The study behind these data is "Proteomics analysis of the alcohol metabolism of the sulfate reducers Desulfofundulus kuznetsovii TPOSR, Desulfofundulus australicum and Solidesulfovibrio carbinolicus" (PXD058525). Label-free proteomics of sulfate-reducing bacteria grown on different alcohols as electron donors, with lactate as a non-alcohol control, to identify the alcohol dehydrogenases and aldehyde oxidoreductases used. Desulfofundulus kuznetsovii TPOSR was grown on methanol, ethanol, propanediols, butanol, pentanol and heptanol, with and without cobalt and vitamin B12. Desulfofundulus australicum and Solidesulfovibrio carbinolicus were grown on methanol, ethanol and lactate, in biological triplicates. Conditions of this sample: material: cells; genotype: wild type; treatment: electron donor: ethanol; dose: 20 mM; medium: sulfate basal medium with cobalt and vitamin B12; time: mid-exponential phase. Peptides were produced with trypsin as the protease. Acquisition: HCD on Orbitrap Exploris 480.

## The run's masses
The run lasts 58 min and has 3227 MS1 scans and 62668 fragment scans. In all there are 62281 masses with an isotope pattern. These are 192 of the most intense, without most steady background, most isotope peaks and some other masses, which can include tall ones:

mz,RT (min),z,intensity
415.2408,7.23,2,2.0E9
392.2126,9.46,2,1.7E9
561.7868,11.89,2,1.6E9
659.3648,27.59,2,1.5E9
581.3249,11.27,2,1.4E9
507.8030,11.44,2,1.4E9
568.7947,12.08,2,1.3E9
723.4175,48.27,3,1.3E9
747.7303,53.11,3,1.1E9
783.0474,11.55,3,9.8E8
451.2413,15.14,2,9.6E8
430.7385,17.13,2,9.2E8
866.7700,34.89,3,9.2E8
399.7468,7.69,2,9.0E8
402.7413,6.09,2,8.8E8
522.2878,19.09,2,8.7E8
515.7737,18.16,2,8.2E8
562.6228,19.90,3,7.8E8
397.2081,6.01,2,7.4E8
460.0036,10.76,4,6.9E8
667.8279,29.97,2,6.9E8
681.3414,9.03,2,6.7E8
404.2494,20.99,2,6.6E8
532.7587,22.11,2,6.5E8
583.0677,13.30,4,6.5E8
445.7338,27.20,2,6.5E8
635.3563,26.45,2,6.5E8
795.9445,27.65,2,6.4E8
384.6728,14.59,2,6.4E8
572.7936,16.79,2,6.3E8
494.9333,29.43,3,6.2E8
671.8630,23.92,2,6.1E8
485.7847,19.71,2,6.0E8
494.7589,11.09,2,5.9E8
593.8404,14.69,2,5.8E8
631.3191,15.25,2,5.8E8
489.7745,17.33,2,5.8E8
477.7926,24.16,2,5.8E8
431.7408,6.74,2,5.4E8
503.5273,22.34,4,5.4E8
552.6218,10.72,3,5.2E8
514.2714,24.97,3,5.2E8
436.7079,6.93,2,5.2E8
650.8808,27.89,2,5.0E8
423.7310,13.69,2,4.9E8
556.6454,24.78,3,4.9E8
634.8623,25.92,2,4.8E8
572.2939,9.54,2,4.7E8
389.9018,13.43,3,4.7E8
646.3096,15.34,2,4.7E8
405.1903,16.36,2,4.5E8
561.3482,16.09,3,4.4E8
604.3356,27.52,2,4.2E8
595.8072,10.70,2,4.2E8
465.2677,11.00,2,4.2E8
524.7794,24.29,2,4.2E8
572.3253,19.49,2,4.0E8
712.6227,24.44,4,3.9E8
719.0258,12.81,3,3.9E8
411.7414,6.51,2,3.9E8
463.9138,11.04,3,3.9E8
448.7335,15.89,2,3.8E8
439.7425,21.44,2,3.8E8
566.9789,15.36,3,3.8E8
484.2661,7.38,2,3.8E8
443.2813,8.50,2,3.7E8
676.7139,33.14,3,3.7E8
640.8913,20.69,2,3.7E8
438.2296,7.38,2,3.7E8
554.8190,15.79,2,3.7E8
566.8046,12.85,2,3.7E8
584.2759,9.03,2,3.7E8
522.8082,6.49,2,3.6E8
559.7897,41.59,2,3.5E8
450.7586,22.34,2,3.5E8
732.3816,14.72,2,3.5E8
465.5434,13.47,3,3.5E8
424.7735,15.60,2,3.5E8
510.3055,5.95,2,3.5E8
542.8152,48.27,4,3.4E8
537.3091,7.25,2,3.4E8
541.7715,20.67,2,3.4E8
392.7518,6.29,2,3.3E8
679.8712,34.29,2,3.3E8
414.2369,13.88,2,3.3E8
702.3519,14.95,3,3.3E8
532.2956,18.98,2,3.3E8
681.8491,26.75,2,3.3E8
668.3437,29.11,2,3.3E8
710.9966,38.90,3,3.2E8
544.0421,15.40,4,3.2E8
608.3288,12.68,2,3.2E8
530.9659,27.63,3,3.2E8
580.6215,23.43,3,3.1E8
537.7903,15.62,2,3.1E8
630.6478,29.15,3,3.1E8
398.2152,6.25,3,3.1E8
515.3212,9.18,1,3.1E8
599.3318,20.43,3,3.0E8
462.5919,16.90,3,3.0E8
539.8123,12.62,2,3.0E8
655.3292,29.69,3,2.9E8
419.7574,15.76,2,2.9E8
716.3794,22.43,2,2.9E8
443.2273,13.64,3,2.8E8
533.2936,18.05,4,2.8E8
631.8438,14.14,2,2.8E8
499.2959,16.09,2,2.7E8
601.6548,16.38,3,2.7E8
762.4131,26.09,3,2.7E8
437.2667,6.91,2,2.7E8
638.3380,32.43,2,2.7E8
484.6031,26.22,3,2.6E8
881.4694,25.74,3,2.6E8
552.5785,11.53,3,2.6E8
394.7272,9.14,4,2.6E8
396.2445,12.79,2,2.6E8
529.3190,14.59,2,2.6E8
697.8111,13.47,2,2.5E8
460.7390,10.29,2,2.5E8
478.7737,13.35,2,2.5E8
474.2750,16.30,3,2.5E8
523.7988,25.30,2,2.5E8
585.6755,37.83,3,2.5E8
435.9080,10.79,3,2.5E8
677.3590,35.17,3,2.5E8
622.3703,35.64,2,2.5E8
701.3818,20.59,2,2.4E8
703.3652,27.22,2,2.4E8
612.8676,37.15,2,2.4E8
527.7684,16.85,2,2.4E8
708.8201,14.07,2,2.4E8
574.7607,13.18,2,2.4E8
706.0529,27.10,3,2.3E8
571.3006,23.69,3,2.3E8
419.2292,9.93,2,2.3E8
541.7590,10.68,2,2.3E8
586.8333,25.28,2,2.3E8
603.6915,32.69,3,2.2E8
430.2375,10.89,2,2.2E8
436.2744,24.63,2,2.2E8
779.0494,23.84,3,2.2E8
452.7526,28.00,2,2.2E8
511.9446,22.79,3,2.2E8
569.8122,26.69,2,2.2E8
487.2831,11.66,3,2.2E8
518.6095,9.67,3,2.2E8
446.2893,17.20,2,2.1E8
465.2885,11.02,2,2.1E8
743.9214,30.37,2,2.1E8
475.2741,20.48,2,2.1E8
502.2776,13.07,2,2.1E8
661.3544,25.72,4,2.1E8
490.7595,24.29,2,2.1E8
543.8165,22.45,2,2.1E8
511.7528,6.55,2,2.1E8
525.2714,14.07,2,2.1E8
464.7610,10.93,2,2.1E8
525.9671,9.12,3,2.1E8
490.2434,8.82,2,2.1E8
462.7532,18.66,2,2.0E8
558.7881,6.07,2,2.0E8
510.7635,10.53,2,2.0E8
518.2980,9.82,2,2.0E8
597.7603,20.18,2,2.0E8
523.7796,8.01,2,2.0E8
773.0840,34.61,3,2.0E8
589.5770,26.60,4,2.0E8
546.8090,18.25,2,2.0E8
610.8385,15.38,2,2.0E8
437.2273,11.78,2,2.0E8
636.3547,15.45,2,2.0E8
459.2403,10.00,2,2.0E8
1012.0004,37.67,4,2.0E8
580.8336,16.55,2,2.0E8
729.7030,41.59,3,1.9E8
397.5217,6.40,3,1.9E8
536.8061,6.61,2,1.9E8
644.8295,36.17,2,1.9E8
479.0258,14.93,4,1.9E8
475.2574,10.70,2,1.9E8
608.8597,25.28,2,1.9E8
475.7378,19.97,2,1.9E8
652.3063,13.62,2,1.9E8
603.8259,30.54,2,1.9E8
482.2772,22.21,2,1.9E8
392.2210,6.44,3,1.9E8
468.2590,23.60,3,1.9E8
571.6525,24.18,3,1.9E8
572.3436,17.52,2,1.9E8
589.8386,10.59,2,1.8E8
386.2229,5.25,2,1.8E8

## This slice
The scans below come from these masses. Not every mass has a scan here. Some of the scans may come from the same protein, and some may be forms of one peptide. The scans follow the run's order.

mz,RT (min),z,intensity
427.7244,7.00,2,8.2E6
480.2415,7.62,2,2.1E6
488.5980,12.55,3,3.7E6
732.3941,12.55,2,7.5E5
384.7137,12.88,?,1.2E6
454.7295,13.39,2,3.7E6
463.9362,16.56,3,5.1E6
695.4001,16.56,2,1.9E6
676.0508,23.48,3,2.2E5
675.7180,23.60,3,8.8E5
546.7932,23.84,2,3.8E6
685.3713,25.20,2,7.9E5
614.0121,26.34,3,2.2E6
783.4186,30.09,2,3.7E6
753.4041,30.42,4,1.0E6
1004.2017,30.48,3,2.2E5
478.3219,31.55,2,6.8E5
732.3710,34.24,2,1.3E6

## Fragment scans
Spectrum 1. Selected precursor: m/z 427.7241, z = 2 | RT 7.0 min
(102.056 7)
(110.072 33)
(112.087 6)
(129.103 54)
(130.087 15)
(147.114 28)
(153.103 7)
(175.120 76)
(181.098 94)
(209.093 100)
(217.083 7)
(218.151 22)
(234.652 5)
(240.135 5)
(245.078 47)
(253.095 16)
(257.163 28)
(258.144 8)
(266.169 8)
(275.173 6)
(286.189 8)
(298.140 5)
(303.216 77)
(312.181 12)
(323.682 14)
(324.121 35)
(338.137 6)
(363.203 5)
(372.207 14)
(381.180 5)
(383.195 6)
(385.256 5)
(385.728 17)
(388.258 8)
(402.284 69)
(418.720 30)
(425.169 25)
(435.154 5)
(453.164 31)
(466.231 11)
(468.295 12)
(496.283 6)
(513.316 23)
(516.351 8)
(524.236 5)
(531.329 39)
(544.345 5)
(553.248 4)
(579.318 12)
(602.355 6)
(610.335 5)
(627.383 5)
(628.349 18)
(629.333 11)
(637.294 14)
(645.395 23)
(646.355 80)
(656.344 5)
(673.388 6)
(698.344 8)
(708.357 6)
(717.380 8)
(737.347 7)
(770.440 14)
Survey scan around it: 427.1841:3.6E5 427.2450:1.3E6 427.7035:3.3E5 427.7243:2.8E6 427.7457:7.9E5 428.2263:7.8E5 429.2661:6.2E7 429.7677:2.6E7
Ion assignments: 147.114 -> y1 | 218.151 -> y2 | 602.355 -> y6 | 717.380 -> y7 | 253.095 -> b2 | 637.294 -> b6 | 129.103 -> y1-H2O | 130.087 -> y1-NH3 | 418.720 -> precursor-H2O(2+) | 110.072 -> imm. H
Suggested sequence: HDVGLDAK [highly likely]
From: Methyltransferase type 11 (C3Y92_01745, A0A4P6HFY9, Solidesulfovibrio carbinolicus)

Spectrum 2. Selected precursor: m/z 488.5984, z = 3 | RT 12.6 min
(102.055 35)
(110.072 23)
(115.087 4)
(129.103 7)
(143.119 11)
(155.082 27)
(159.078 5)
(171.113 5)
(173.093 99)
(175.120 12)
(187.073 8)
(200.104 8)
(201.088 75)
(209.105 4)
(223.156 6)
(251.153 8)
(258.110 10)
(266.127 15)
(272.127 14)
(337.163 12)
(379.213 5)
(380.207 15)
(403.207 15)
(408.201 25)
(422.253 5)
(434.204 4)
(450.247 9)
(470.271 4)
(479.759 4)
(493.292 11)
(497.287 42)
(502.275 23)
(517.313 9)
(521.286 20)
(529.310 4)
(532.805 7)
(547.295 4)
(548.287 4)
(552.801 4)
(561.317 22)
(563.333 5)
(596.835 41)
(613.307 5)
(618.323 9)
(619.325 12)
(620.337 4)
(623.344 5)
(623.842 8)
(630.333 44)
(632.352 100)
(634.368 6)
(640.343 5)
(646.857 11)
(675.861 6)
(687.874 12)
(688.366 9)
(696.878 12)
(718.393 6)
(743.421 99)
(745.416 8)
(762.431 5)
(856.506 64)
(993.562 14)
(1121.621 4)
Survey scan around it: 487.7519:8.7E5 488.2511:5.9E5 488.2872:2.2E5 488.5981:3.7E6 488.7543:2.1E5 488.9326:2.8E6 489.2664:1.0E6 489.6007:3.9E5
Ion assignments: 175.120 -> y1 | 403.207 -> y3 | 502.275 -> y4 | 630.333 -> y5 | 743.421 -> y6 | 856.506 -> y7 | 993.562 -> y8 | 497.287 -> y8(2+) | 532.805 -> y9(2+) | 1121.621 -> y10 | 561.317 -> y10(2+) | 596.835 -> y11(2+) | 632.352 -> y12(2+) | 696.878 -> y13(2+) | 201.088 -> b2 | 272.127 -> b3 | 613.307 -> y5-NH3 | 552.801 -> y10-NH3(2+) | 623.842 -> y12-NH3(2+) | 687.874 -> y13-H2O(2+) | 688.366 -> y13-NH3(2+) | 173.093 -> a2 | 200.104 -> int. AAG | 209.105 -> int. AH | 223.156 -> int. HI-CO | 251.153 -> int. HI | 266.127 -> int. GAH | 337.163 -> int. AGAH | 379.213 -> int. GAHI | 102.055 -> imm. E | 110.072 -> imm. H
Suggested sequence: AEAAGAHIIQVNNR [almost certain]
From: indole-3-glycerol-phosphate synthase (C3Y92_17765, A0A4V0YR91, Solidesulfovibrio carbinolicus)

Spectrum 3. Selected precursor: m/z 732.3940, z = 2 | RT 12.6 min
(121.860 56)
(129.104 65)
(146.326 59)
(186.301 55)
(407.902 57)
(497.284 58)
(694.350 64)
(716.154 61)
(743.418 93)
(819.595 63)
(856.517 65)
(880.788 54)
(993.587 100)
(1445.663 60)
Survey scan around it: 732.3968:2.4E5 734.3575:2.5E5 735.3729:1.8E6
The same neutral mass as scan 2, at another charge and at about the same time. The peaks in common include that scan's y6, y7 and y8(2+).
Ion assignments: 743.418 -> y6 | 856.517 -> y7 | 497.284 -> y8(2+)
Suggested sequence: AEAAGAHIIQVNNR [about even]
From: indole-3-glycerol-phosphate synthase (C3Y92_17765, A0A4V0YR91, Solidesulfovibrio carbinolicus), if the peptide is right

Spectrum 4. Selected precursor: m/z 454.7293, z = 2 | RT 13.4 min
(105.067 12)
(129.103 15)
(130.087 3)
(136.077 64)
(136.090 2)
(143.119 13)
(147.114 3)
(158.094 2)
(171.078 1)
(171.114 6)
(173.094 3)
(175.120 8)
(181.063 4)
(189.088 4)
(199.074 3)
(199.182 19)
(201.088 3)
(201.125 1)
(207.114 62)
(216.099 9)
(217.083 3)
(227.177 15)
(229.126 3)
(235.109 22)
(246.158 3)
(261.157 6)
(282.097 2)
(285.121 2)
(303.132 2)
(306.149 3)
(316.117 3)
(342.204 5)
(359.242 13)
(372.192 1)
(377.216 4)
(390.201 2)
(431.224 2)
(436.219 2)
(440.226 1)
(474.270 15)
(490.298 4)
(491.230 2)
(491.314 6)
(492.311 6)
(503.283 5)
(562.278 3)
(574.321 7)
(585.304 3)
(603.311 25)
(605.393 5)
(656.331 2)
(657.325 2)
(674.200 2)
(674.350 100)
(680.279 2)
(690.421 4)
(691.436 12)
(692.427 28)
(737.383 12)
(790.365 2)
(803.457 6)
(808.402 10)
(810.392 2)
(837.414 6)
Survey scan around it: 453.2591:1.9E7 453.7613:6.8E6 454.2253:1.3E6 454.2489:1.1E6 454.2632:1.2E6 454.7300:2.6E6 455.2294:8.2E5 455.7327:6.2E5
Ion assignments: 175.120 -> y1 | 246.158 -> y2 | 359.242 -> y3 | 474.270 -> y4 | 603.311 -> y5 | 674.350 -> y6 | 837.414 -> y7 | 235.109 -> b2 | 306.149 -> b3 | 158.094 -> y1-NH3 | 229.126 -> y4-NH3(2+) | 585.304 -> y5-H2O | 657.325 -> y6-NH3 | 207.114 -> a2 | 173.094 -> int. AE-CO | 201.088 -> int. AE | 316.117 -> int. AED | 136.077 -> imm. Y
Suggested sequence: AYAEDLAR [almost certain]
From: Methyltransferase type 11 (C3Y92_01745, A0A4P6HFY9, Solidesulfovibrio carbinolicus)
Probable second peptide in the scan: VAYALENK, 2+, precursor 454.25. Ions: 147.114 -> y1 | 171.114 -> b2 | 261.157 -> y2 | 390.201 -> y3 | 503.283 -> y4 | 574.321 -> y5 | 737.383 -> y6

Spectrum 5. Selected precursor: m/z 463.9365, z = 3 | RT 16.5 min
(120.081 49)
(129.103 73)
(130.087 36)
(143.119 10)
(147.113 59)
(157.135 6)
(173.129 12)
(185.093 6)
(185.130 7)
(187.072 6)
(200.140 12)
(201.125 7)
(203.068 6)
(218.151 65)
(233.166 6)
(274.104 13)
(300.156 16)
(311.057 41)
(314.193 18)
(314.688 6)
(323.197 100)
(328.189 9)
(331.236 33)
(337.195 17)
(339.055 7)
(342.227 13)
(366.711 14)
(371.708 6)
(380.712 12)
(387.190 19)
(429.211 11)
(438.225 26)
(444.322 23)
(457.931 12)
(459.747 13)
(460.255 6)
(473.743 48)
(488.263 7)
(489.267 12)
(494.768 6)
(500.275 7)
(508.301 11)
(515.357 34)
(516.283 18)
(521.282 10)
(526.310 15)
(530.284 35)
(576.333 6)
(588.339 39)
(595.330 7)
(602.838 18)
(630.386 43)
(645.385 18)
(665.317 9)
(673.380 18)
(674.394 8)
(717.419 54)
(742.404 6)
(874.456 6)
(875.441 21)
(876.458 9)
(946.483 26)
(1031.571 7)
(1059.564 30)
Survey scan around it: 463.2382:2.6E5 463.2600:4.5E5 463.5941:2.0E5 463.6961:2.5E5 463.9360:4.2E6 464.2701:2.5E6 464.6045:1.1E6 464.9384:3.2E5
Ion assignments: 147.113 -> y1 | 218.151 -> y2 | 331.236 -> y3 | 444.322 -> y4 | 515.357 -> y5 | 630.386 -> y6 | 717.419 -> y7 | 602.838 -> y11(2+) | 342.227 -> b3 | 526.310 -> b5 | 673.380 -> b6 | 337.195 -> b6(2+) | 380.712 -> b7(2+) | 875.441 -> b8 | 438.225 -> b8(2+) | 946.483 -> b9 | 473.743 -> b9(2+) | 1059.564 -> b10 | 530.284 -> b10(2+) | 129.103 -> y1-H2O | 130.087 -> y1-NH3 | 200.140 -> y2-H2O | 201.125 -> y2-NH3 | 516.283 -> y10-NH3(2+) | 508.301 -> b5-H2O | 328.189 -> b6-H2O(2+) | 742.404 -> b7-H2O | 371.708 -> b7-H2O(2+) | 521.282 -> b10-H2O(2+) | 645.385 -> a6 | 1031.571 -> a10 | 457.931 -> precursor-H2O(3+) | 157.135 -> int. AL-CO | 185.093 -> int. PS | 185.130 -> int. AL | 187.072 -> int. DA | 203.068 -> int. SD | 274.104 -> int. SDA | 300.156 -> int. DAL | 387.190 -> int. SDAL | 488.263 -> int. RPSF | 120.081 -> imm. F
Suggested sequence: GKRPSFSDALIAK [almost certain]
From: indole-3-glycerol-phosphate synthase (C3Y92_17765, A0A4V0YR91, Solidesulfovibrio carbinolicus)

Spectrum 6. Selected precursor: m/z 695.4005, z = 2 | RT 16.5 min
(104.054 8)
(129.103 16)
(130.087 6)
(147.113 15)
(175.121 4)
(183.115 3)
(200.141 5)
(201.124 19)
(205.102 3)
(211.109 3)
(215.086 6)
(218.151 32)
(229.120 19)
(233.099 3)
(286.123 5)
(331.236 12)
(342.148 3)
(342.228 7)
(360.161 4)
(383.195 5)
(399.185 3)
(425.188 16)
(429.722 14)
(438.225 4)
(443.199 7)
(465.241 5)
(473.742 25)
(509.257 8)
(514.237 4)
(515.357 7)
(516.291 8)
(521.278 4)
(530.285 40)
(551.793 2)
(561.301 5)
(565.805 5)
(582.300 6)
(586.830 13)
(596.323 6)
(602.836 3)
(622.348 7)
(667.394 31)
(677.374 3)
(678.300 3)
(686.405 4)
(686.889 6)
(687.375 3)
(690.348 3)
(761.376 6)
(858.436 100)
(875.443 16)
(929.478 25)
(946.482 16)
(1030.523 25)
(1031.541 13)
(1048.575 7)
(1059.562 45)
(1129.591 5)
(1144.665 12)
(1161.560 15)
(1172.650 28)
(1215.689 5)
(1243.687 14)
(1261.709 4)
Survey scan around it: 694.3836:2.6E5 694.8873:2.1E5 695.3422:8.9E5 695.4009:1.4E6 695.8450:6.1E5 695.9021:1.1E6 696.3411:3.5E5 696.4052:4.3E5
The same neutral mass as scan 5, in a different charge state and at about the same time. The peaks in common include scan 5's b9(2+), b10, b10(2+), y1, y2, y3, y5 and y11(2+).
Ion assignments: 147.113 -> y1 | 218.151 -> y2 | 331.236 -> y3 | 515.357 -> y5 | 1048.575 -> y10 | 602.836 -> y11(2+) | 342.228 -> b3 | 875.443 -> b8 | 438.225 -> b8(2+) | 946.482 -> b9 | 473.742 -> b9(2+) | 1059.562 -> b10 | 530.285 -> b10(2+) | 1172.650 -> b11 | 586.830 -> b11(2+) | 1243.687 -> b12 | 622.348 -> b12(2+) | 129.103 -> y1-H2O | 130.087 -> y1-NH3 | 200.141 -> y2-H2O | 201.124 -> y2-NH3 | 1031.541 -> y10-NH3 | 521.278 -> b10-H2O(2+) | 1215.689 -> a12 | 686.889 -> precursor-NH3(2+)
Suggested sequence: GKRPSFSDALIAK [almost certain]
From: indole-3-glycerol-phosphate synthase (C3Y92_17765, A0A4V0YR91, Solidesulfovibrio carbinolicus)
Probable second peptide in the scan: EVMTAPAETVGER, 2+, precursor 695.34. Ions: 175.121 -> y1 | 229.120 -> b2 | 360.161 -> b3 | 561.301 -> y5 | 690.348 -> y6 | 858.436 -> y8 | 929.478 -> y9 | 1030.523 -> y10 | 1161.560 -> y11

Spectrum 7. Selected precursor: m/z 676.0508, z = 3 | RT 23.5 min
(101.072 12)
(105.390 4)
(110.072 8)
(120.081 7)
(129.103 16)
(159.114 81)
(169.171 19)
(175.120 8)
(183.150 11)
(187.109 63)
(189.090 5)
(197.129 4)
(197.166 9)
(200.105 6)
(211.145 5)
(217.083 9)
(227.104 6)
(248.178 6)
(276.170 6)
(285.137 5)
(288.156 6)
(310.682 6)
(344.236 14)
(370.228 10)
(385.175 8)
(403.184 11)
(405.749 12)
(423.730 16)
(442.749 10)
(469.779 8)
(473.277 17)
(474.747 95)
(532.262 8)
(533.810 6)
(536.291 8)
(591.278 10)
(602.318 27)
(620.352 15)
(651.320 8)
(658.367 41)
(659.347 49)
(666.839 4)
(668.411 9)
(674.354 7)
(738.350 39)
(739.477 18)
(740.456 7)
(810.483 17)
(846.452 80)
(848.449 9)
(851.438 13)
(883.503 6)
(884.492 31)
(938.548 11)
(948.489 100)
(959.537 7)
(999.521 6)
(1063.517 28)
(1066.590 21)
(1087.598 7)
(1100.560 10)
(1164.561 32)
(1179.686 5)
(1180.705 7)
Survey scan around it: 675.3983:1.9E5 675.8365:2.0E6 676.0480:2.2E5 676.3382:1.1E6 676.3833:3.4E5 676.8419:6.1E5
Ion assignments: 620.352 -> y5 | 310.682 -> y5(2+) | 846.452 -> y7 | 423.730 -> y7(2+) | 959.537 -> y8 | 1087.598 -> y9 | 668.411 -> b6 | 370.228 -> b7(2+) | 810.483 -> b8 | 405.749 -> b8(2+) | 938.548 -> b9 | 469.779 -> b9(2+) | 1066.590 -> b10 | 533.810 -> b10(2+) | 1179.686 -> b11 | 129.103 -> y1-H2O | 187.109 -> y2-NH3 | 101.072 -> imm. Q
Suggested sequence: RLVGLEAAQQLPEPYRGK isolated at M+1 [highly likely]
From: indole-3-glycerol-phosphate synthase (C3Y92_17765, A0A4V0YR91, Solidesulfovibrio carbinolicus)

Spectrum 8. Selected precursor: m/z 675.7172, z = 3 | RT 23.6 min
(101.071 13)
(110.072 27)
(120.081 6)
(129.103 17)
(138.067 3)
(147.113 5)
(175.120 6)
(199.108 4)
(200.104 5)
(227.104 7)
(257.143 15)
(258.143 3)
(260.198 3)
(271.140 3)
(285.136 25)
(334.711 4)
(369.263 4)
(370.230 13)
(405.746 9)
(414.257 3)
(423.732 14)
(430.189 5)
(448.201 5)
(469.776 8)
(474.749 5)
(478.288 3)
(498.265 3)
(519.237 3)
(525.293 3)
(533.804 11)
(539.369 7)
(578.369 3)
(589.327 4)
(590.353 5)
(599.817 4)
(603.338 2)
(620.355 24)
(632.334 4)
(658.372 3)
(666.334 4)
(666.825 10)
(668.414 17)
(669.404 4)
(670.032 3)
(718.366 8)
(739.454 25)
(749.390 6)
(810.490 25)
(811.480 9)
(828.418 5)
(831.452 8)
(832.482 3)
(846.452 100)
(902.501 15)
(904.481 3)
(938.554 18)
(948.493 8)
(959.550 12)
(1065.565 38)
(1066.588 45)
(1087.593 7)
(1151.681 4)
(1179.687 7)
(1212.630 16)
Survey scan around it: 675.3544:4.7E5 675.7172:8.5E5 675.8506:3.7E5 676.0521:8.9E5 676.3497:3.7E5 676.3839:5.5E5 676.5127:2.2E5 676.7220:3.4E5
Ion assignments: 147.113 -> y1 | 620.355 -> y5 | 749.390 -> y6 | 846.452 -> y7 | 423.732 -> y7(2+) | 959.550 -> y8 | 1087.593 -> y9 | 369.263 -> b3 | 539.369 -> b5 | 668.414 -> b6 | 334.711 -> b6(2+) | 739.454 -> b7 | 370.230 -> b7(2+) | 810.490 -> b8 | 405.746 -> b8(2+) | 938.554 -> b9 | 469.776 -> b9(2+) | 1066.588 -> b10 | 533.804 -> b10(2+) | 1179.687 -> b11 | 590.353 -> b11(2+) | 129.103 -> y1-H2O | 603.338 -> y5-NH3 | 599.817 -> y10-NH3(2+) | 525.293 -> b10-NH3(2+) | 902.501 -> b16-H2O(2+) | 670.032 -> precursor-NH3(3+) | 199.108 -> int. PE-CO | 200.104 -> int. AQ | 227.104 -> int. PE | 271.140 -> int. AAQ | 101.071 -> imm. Q
Suggested sequence: RLVGLEAAQQLPEPYRGK [almost certain]
From: indole-3-glycerol-phosphate synthase (C3Y92_17765, A0A4V0YR91, Solidesulfovibrio carbinolicus)
Probable second peptide in the scan: HFYALETEIAR, 2+, precursor 675.35. Ions: 175.120 -> y1 | 285.136 -> b2 | 448.201 -> b3 | 519.237 -> b4 | 1065.565 -> y9 | 1212.630 -> y10

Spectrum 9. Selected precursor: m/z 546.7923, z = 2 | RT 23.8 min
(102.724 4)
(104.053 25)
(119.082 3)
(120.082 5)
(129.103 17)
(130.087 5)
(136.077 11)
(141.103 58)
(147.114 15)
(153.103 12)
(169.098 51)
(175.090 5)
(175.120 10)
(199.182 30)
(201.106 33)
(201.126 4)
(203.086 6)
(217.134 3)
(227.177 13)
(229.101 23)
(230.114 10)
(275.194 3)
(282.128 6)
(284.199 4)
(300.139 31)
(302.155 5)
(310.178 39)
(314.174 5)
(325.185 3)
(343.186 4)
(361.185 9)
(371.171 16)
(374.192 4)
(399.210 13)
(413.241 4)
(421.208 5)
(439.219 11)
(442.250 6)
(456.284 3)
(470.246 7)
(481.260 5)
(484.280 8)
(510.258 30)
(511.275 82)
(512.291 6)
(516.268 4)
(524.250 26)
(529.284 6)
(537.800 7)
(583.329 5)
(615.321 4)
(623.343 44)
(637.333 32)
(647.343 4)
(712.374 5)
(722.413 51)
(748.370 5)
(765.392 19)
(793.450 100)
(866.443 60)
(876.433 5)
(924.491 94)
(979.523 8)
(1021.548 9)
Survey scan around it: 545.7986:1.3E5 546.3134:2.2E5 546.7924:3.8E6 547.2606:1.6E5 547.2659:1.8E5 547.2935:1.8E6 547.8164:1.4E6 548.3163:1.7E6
Ion assignments: 147.114 -> y1 | 310.178 -> y2 | 439.219 -> y3 | 510.258 -> y4 | 623.343 -> y5 | 722.413 -> y6 | 793.450 -> y7 | 924.491 -> y8 | 1021.548 -> y9 | 511.275 -> y9(2+) | 169.098 -> b2 | 300.139 -> b3 | 470.246 -> b5 | 583.329 -> b6 | 129.103 -> y1-H2O | 130.087 -> y1-NH3 | 421.208 -> y3-H2O | 282.128 -> b3-H2O | 141.103 -> a2 | 442.250 -> a5 | 175.090 -> int. MA-CO | 201.106 -> int. PM-CO | 203.086 -> int. MA | 229.101 -> int. PM | 284.199 -> int. AVI | 302.155 -> int. MAV | 314.174 -> int. IAE | 399.210 -> int. PMAV | 413.241 -> int. VIAE | 512.291 -> int. PMAVI | 104.053 -> imm. M | 136.077 -> imm. Y
Suggested sequence: APMAVIAEYK [highly likely]
From: indole-3-glycerol-phosphate synthase (C3Y92_17765, A0A4V0YR91, Solidesulfovibrio carbinolicus)
Probable second peptide in the scan: LLTQLYGER, 2+, precursor 546.81. Ions: 175.120 -> y1 | 227.177 -> b2 | 361.185 -> y3 | 456.284 -> b4 | 524.250 -> y4 | 637.333 -> y5 | 765.392 -> y6 | 866.443 -> y7 | 979.523 -> y8

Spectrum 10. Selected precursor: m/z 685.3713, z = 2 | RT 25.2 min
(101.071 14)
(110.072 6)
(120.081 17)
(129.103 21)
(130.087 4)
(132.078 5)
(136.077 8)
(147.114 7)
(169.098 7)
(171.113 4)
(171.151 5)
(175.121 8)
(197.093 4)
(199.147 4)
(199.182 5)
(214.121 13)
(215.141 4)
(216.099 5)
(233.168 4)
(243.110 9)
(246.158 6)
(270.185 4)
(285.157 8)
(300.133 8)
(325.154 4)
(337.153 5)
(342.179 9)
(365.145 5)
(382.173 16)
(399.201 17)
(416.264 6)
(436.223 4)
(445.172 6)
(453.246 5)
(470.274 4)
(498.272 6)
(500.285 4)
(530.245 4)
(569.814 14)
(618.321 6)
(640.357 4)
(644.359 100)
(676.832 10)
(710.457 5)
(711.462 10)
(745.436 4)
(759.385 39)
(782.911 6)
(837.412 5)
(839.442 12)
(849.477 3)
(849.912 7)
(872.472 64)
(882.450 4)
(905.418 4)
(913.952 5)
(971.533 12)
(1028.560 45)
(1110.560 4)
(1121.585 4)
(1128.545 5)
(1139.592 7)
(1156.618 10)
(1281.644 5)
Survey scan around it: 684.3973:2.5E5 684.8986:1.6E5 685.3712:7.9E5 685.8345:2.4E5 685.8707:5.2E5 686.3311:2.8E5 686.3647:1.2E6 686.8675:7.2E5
Ion assignments: 175.121 -> y1 | 246.158 -> y2 | 416.264 -> y4 | 644.359 -> y6 | 759.385 -> y7 | 872.472 -> y8 | 971.533 -> y9 | 1028.560 -> y10 | 1156.618 -> y11 | 214.121 -> b2 | 342.179 -> b3 | 399.201 -> b4 | 498.272 -> b5 | 1139.592 -> y11-NH3 | 569.814 -> y11-H2O(2+) | 197.093 -> b2-NH3 | 325.154 -> b3-NH3 | 382.173 -> b4-NH3 | 470.274 -> a5 | 171.113 -> int. AV | 243.110 -> int. NQ | 270.185 -> int. GVI | 285.157 -> int. QGV | 300.133 -> int. NQG | 101.071 -> imm. Q
Suggested sequence: VNQGVIDPMAVAR [almost certain]
From: Methyltransferase type 11 (C3Y92_01745, A0A4P6HFY9, Solidesulfovibrio carbinolicus)

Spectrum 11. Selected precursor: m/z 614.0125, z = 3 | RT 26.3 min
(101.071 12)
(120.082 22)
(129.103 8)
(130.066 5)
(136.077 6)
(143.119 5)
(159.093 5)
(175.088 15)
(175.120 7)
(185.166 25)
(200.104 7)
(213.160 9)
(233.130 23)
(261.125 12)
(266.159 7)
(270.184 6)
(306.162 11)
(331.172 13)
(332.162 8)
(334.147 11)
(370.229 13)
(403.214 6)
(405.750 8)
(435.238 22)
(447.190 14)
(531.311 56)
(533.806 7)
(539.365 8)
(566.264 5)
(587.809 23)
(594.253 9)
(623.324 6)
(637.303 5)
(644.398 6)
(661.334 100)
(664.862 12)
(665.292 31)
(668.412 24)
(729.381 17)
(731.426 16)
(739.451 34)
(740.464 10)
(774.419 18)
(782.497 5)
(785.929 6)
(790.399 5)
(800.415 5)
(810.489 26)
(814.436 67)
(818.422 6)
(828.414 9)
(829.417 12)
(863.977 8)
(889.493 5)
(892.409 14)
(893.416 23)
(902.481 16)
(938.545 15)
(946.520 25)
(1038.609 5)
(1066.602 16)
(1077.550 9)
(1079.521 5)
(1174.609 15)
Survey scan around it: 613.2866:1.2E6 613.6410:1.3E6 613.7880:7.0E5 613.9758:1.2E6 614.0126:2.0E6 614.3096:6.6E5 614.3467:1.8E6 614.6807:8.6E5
Compared with scan 8, the neutral mass is about 185.11 Da lighter. The peaks in common include that scan's b6, b7, b7(2+), b8, b8(2+), b9, b10 and b10(2+). Moved by the same mass, divided by the ion's charge: that scan's y5 to 435.238 (y3 here), y7 to 661.334 (y5 here), y7(2+) to 331.172 (y5(2+) here), y8 to 774.419 (y6 here), y9 to 902.481 (y7 here).
Ion assignments: 175.120 -> y1 | 435.238 -> y3 | 661.334 -> y5 | 331.172 -> y5(2+) | 774.419 -> y6 | 902.481 -> y7 | 785.929 -> y14(2+) | 539.365 -> b5 | 270.184 -> b5(2+) | 668.412 -> b6 | 739.451 -> b7 | 370.229 -> b7(2+) | 810.489 -> b8 | 405.750 -> b8(2+) | 938.545 -> b9 | 1066.602 -> b10 | 533.806 -> b10(2+) | 782.497 -> a8 | 1038.609 -> a10 | 101.071 -> imm. Q | 136.077 -> imm. Y
Suggested sequence: RLVGLEAAQQLPEPYR [almost certain]
From: indole-3-glycerol-phosphate synthase (C3Y92_17765, A0A4V0YR91, Solidesulfovibrio carbinolicus)

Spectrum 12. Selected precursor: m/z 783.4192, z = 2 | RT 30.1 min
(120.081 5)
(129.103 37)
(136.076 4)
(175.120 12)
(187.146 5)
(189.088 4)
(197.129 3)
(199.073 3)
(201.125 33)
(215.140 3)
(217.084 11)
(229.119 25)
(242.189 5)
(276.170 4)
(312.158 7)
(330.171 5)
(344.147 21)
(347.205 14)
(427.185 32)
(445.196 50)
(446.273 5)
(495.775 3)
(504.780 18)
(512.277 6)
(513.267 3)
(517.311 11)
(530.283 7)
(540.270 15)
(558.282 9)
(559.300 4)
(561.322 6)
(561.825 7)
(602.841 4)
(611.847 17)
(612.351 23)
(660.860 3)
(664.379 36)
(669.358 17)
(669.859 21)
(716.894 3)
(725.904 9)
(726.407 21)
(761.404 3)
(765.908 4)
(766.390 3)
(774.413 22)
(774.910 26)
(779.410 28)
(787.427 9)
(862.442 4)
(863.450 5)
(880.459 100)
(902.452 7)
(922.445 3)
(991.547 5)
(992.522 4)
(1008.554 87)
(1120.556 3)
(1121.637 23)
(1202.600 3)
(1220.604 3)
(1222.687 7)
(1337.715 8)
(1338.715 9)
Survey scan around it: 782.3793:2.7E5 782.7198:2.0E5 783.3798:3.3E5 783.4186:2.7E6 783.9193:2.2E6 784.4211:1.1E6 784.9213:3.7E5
Ion assignments: 175.120 -> y1 | 276.170 -> y2 | 347.205 -> y3 | 446.273 -> y4 | 517.311 -> y5 | 664.379 -> y6 | 779.410 -> y7 | 880.459 -> y8 | 1008.554 -> y9 | 504.780 -> y9(2+) | 1121.637 -> y10 | 561.322 -> y10(2+) | 1222.687 -> y11 | 611.847 -> y11(2+) | 1337.715 -> y12 | 669.358 -> y12(2+) | 725.904 -> y13(2+) | 229.119 -> b2 | 344.147 -> b3 | 445.196 -> b4 | 558.282 -> b5 | 787.427 -> b7 | 902.452 -> b8 | 1120.556 -> b10 | 761.404 -> y7-H2O | 862.442 -> y8-H2O | 495.775 -> y9-H2O(2+) | 602.841 -> y11-H2O(2+) | 716.894 -> y13-H2O(2+) | 427.185 -> b4-H2O | 540.270 -> b5-H2O | 1202.600 -> b11-NH3 | 201.125 -> a2 | 530.283 -> a5 | 774.413 -> precursor-H2O(2+) | 774.910 -> precursor-NH3(2+) | 187.146 -> int. TL-CO | 189.088 -> int. DT-CO | 197.129 -> int. TL-H2O | 199.073 -> int. DT-H2O | 215.140 -> int. TL | 217.084 -> int. DT | 242.189 -> int. LK | 120.081 -> imm. F | 561.825 -> y10(2+) 13C | 612.351 -> y11(2+) 13C | 669.859 -> y12(2+) 13C | 1338.715 -> y12 13C
Suggested sequence: DLDTLKTDFAVATR [almost certain]
From: indole-3-glycerol-phosphate synthase (C3Y92_17765, A0A4V0YR91, Solidesulfovibrio carbinolicus)

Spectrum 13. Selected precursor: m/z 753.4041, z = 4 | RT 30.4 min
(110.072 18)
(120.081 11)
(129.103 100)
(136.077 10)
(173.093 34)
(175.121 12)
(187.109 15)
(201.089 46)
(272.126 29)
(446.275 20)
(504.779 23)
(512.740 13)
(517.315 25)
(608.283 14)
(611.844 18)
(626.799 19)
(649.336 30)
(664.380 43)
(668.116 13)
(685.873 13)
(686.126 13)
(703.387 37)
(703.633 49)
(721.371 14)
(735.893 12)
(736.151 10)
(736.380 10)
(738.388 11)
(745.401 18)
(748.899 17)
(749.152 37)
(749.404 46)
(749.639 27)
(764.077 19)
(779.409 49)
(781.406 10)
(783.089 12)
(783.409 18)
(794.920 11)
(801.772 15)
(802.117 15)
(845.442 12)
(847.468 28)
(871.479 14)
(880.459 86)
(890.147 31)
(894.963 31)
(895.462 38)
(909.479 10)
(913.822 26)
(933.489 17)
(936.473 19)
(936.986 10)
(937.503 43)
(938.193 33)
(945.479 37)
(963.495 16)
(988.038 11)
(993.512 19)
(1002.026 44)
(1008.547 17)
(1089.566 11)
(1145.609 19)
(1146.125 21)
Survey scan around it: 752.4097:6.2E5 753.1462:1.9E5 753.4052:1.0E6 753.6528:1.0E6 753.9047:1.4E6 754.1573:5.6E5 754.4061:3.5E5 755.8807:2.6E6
Compared with scan 12, this peptide measures about 1444.76 Da heavier. Recurring here: scan 12's y4, y5, y6, y7, y8, y9, y9(2+) and y11(2+).
Ion assignments: 175.121 -> y1 | 446.275 -> y4 | 517.315 -> y5 | 664.380 -> y6 | 779.409 -> y7 | 880.459 -> y8 | 1008.547 -> y9 | 504.779 -> y9(2+) | 611.844 -> y11(2+) | 783.409 -> y14(2+) | 1145.609 -> y20(2+) | 764.077 -> y20(3+) | 801.772 -> y21(3+) | 847.468 -> y22(3+) | 890.147 -> y24(3+) | 913.822 -> y25(3+) | 937.503 -> y26(3+) | 201.089 -> b2 | 272.126 -> b3 | 608.283 -> b7 | 721.371 -> b8 | 894.963 -> b17(2+) | 945.479 -> b18(2+) | 1002.026 -> b19(2+) | 909.479 -> y16-H2O(2+) | 936.473 -> b18-H2O(2+) | 993.512 -> b19-NH3(2+) | 173.093 -> a2 | 748.899 -> precursor-H2O(4+) | 749.152 -> precursor-NH3(4+) | 110.072 -> imm. H | 120.081 -> imm. F | 749.404 -> precursor-NH3(4+) 13C | 895.462 -> b17(2+) 13C
Suggested sequence: AEAAGAHIIQVNNRDLDTLKTDFAVATR [almost certain]
From: indole-3-glycerol-phosphate synthase (C3Y92_17765, A0A4V0YR91, Solidesulfovibrio carbinolicus)

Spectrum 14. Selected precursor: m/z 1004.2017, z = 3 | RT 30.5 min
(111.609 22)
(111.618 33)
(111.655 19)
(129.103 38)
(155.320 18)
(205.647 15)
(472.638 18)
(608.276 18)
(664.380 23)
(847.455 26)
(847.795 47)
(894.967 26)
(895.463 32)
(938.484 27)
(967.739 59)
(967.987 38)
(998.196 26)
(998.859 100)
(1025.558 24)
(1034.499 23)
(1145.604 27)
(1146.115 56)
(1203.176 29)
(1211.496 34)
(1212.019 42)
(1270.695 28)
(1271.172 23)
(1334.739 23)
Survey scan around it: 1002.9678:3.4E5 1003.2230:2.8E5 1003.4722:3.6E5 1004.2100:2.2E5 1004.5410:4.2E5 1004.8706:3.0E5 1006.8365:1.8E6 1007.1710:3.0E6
The same neutral mass as scan 13, at another charge and at about the same time. Shared peaks include scan 13's b7, b17(2+), y6 and y20(2+).
Ion assignments: 664.380 -> y6 | 1145.604 -> y20(2+) | 1270.695 -> y22(2+) | 1334.739 -> y24(2+) | 608.276 -> b7 | 894.967 -> b17(2+) | 998.196 -> precursor-H2O(3+) | 895.463 -> b17(2+) 13C | 1146.115 -> y20(2+) 13C
Suggested sequence: AEAAGAHIIQVNNRDLDTLKTDFAVATR [about even]
From: indole-3-glycerol-phosphate synthase (C3Y92_17765, A0A4V0YR91, Solidesulfovibrio carbinolicus), if the peptide is right

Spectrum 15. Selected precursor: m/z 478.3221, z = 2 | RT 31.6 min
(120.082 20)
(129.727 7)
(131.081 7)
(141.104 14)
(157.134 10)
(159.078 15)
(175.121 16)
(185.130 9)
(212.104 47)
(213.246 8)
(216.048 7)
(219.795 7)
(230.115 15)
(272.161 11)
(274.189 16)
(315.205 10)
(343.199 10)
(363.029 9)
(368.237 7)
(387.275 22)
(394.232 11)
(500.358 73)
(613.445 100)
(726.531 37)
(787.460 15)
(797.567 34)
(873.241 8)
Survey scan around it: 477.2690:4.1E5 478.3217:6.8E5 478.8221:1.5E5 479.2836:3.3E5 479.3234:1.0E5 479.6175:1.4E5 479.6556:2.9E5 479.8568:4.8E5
Ion assignments: 175.121 -> y1 | 274.189 -> y2 | 387.275 -> y3 | 500.358 -> y4 | 613.445 -> y5 | 726.531 -> y6 | 797.567 -> y7 | 159.078 -> b2 | 230.115 -> b3 | 343.199 -> b4 | 212.104 -> b3-H2O | 131.081 -> a2 | 315.205 -> a4 | 157.134 -> int. AL-CO | 185.130 -> int. AL | 272.161 -> int. SAL
Suggested sequence: ASALLLIVR [almost certain]
From: indole-3-glycerol-phosphate synthase (C3Y92_17765, A0A4V0YR91, Solidesulfovibrio carbinolicus)

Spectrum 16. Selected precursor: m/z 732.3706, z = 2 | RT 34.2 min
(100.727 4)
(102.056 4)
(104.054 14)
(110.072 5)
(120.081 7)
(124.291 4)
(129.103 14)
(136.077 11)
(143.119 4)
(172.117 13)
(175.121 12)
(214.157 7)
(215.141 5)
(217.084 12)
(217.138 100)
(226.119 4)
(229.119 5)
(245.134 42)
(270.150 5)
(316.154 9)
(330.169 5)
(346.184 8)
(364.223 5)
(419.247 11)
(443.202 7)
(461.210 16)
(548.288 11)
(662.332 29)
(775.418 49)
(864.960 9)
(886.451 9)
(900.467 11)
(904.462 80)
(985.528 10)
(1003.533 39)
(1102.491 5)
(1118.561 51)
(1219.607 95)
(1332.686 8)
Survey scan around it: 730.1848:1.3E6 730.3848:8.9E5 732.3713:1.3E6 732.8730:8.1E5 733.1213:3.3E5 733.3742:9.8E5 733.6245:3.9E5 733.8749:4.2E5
Ion assignments: 175.121 -> y1 | 419.247 -> y3 | 548.288 -> y4 | 662.332 -> y5 | 775.418 -> y6 | 904.462 -> y7 | 1003.533 -> y8 | 1118.561 -> y9 | 1219.607 -> y10 | 1332.686 -> y11 | 245.134 -> b2 | 346.184 -> b3 | 461.210 -> b4 | 886.451 -> y7-H2O | 985.528 -> y8-H2O | 443.202 -> b4-H2O | 217.138 -> a2 | 215.141 -> int. LT | 217.084 -> int. TD | 229.119 -> int. VE | 316.154 -> int. TDV | 330.169 -> int. LTD | 102.056 -> imm. E | 104.054 -> imm. M
Suggested sequence: MLTDVELNEMLR [almost certain]
From: indole-3-glycerol-phosphate synthase (C3Y92_17765, A0A4V0YR91, Solidesulfovibrio carbinolicus)

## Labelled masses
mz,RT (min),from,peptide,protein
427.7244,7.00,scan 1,HDVGLDAK,Methyltransferase type 11 (A0A4P6HFY9)
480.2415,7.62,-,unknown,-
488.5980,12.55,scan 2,AEAAGAHIIQVNNR,indole-3-glycerol-phosphate synthase (A0A4V0YR91)
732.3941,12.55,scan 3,AEAAGAHIIQVNNR (uncertain),"indole-3-glycerol-phosphate synthase (A0A4V0YR91), if the peptide is right"
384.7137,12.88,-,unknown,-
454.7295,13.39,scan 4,AYAEDLAR,Methyltransferase type 11 (A0A4P6HFY9)
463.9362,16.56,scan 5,GKRPSFSDALIAK,indole-3-glycerol-phosphate synthase (A0A4V0YR91)
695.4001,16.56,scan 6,GKRPSFSDALIAK,indole-3-glycerol-phosphate synthase (A0A4V0YR91)
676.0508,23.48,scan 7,RLVGLEAAQQLPEPYRGK isolated at M+1,indole-3-glycerol-phosphate synthase (A0A4V0YR91)
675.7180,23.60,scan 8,RLVGLEAAQQLPEPYRGK,indole-3-glycerol-phosphate synthase (A0A4V0YR91)
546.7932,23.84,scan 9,APMAVIAEYK,indole-3-glycerol-phosphate synthase (A0A4V0YR91)
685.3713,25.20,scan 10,VNQGVIDPMAVAR,Methyltransferase type 11 (A0A4P6HFY9)
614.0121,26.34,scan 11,RLVGLEAAQQLPEPYR,indole-3-glycerol-phosphate synthase (A0A4V0YR91)
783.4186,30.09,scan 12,DLDTLKTDFAVATR,indole-3-glycerol-phosphate synthase (A0A4V0YR91)
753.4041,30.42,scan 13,AEAAGAHIIQVNNRDLDTLKTDFAVATR,indole-3-glycerol-phosphate synthase (A0A4V0YR91)
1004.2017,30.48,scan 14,AEAAGAHIIQVNNRDLDTLKTDFAVATR (uncertain),"indole-3-glycerol-phosphate synthase (A0A4V0YR91), if the peptide is right"
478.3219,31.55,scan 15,ASALLLIVR,indole-3-glycerol-phosphate synthase (A0A4V0YR91)
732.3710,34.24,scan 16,MLTDVELNEMLR,indole-3-glycerol-phosphate synthase (A0A4V0YR91)

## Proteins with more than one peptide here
- Scans 1, 4 and 10: 3 peptides of Methyltransferase type 11 (C3Y92_01745, A0A4P6HFY9, Solidesulfovibrio carbinolicus). These scans cover residues 36-56 and 98-105 of its 292 residues.
- Scans 2, 5, 6, 7, 8, 9, 11, 12, 13, 15 and 16: 9 peptides of indole-3-glycerol-phosphate synthase (C3Y92_17765, A0A4V0YR91, Solidesulfovibrio carbinolicus). These scans cover residues 15-53, 129-149 and 171-198 of its 256 residues. Scans 3 and 14 may belong here too.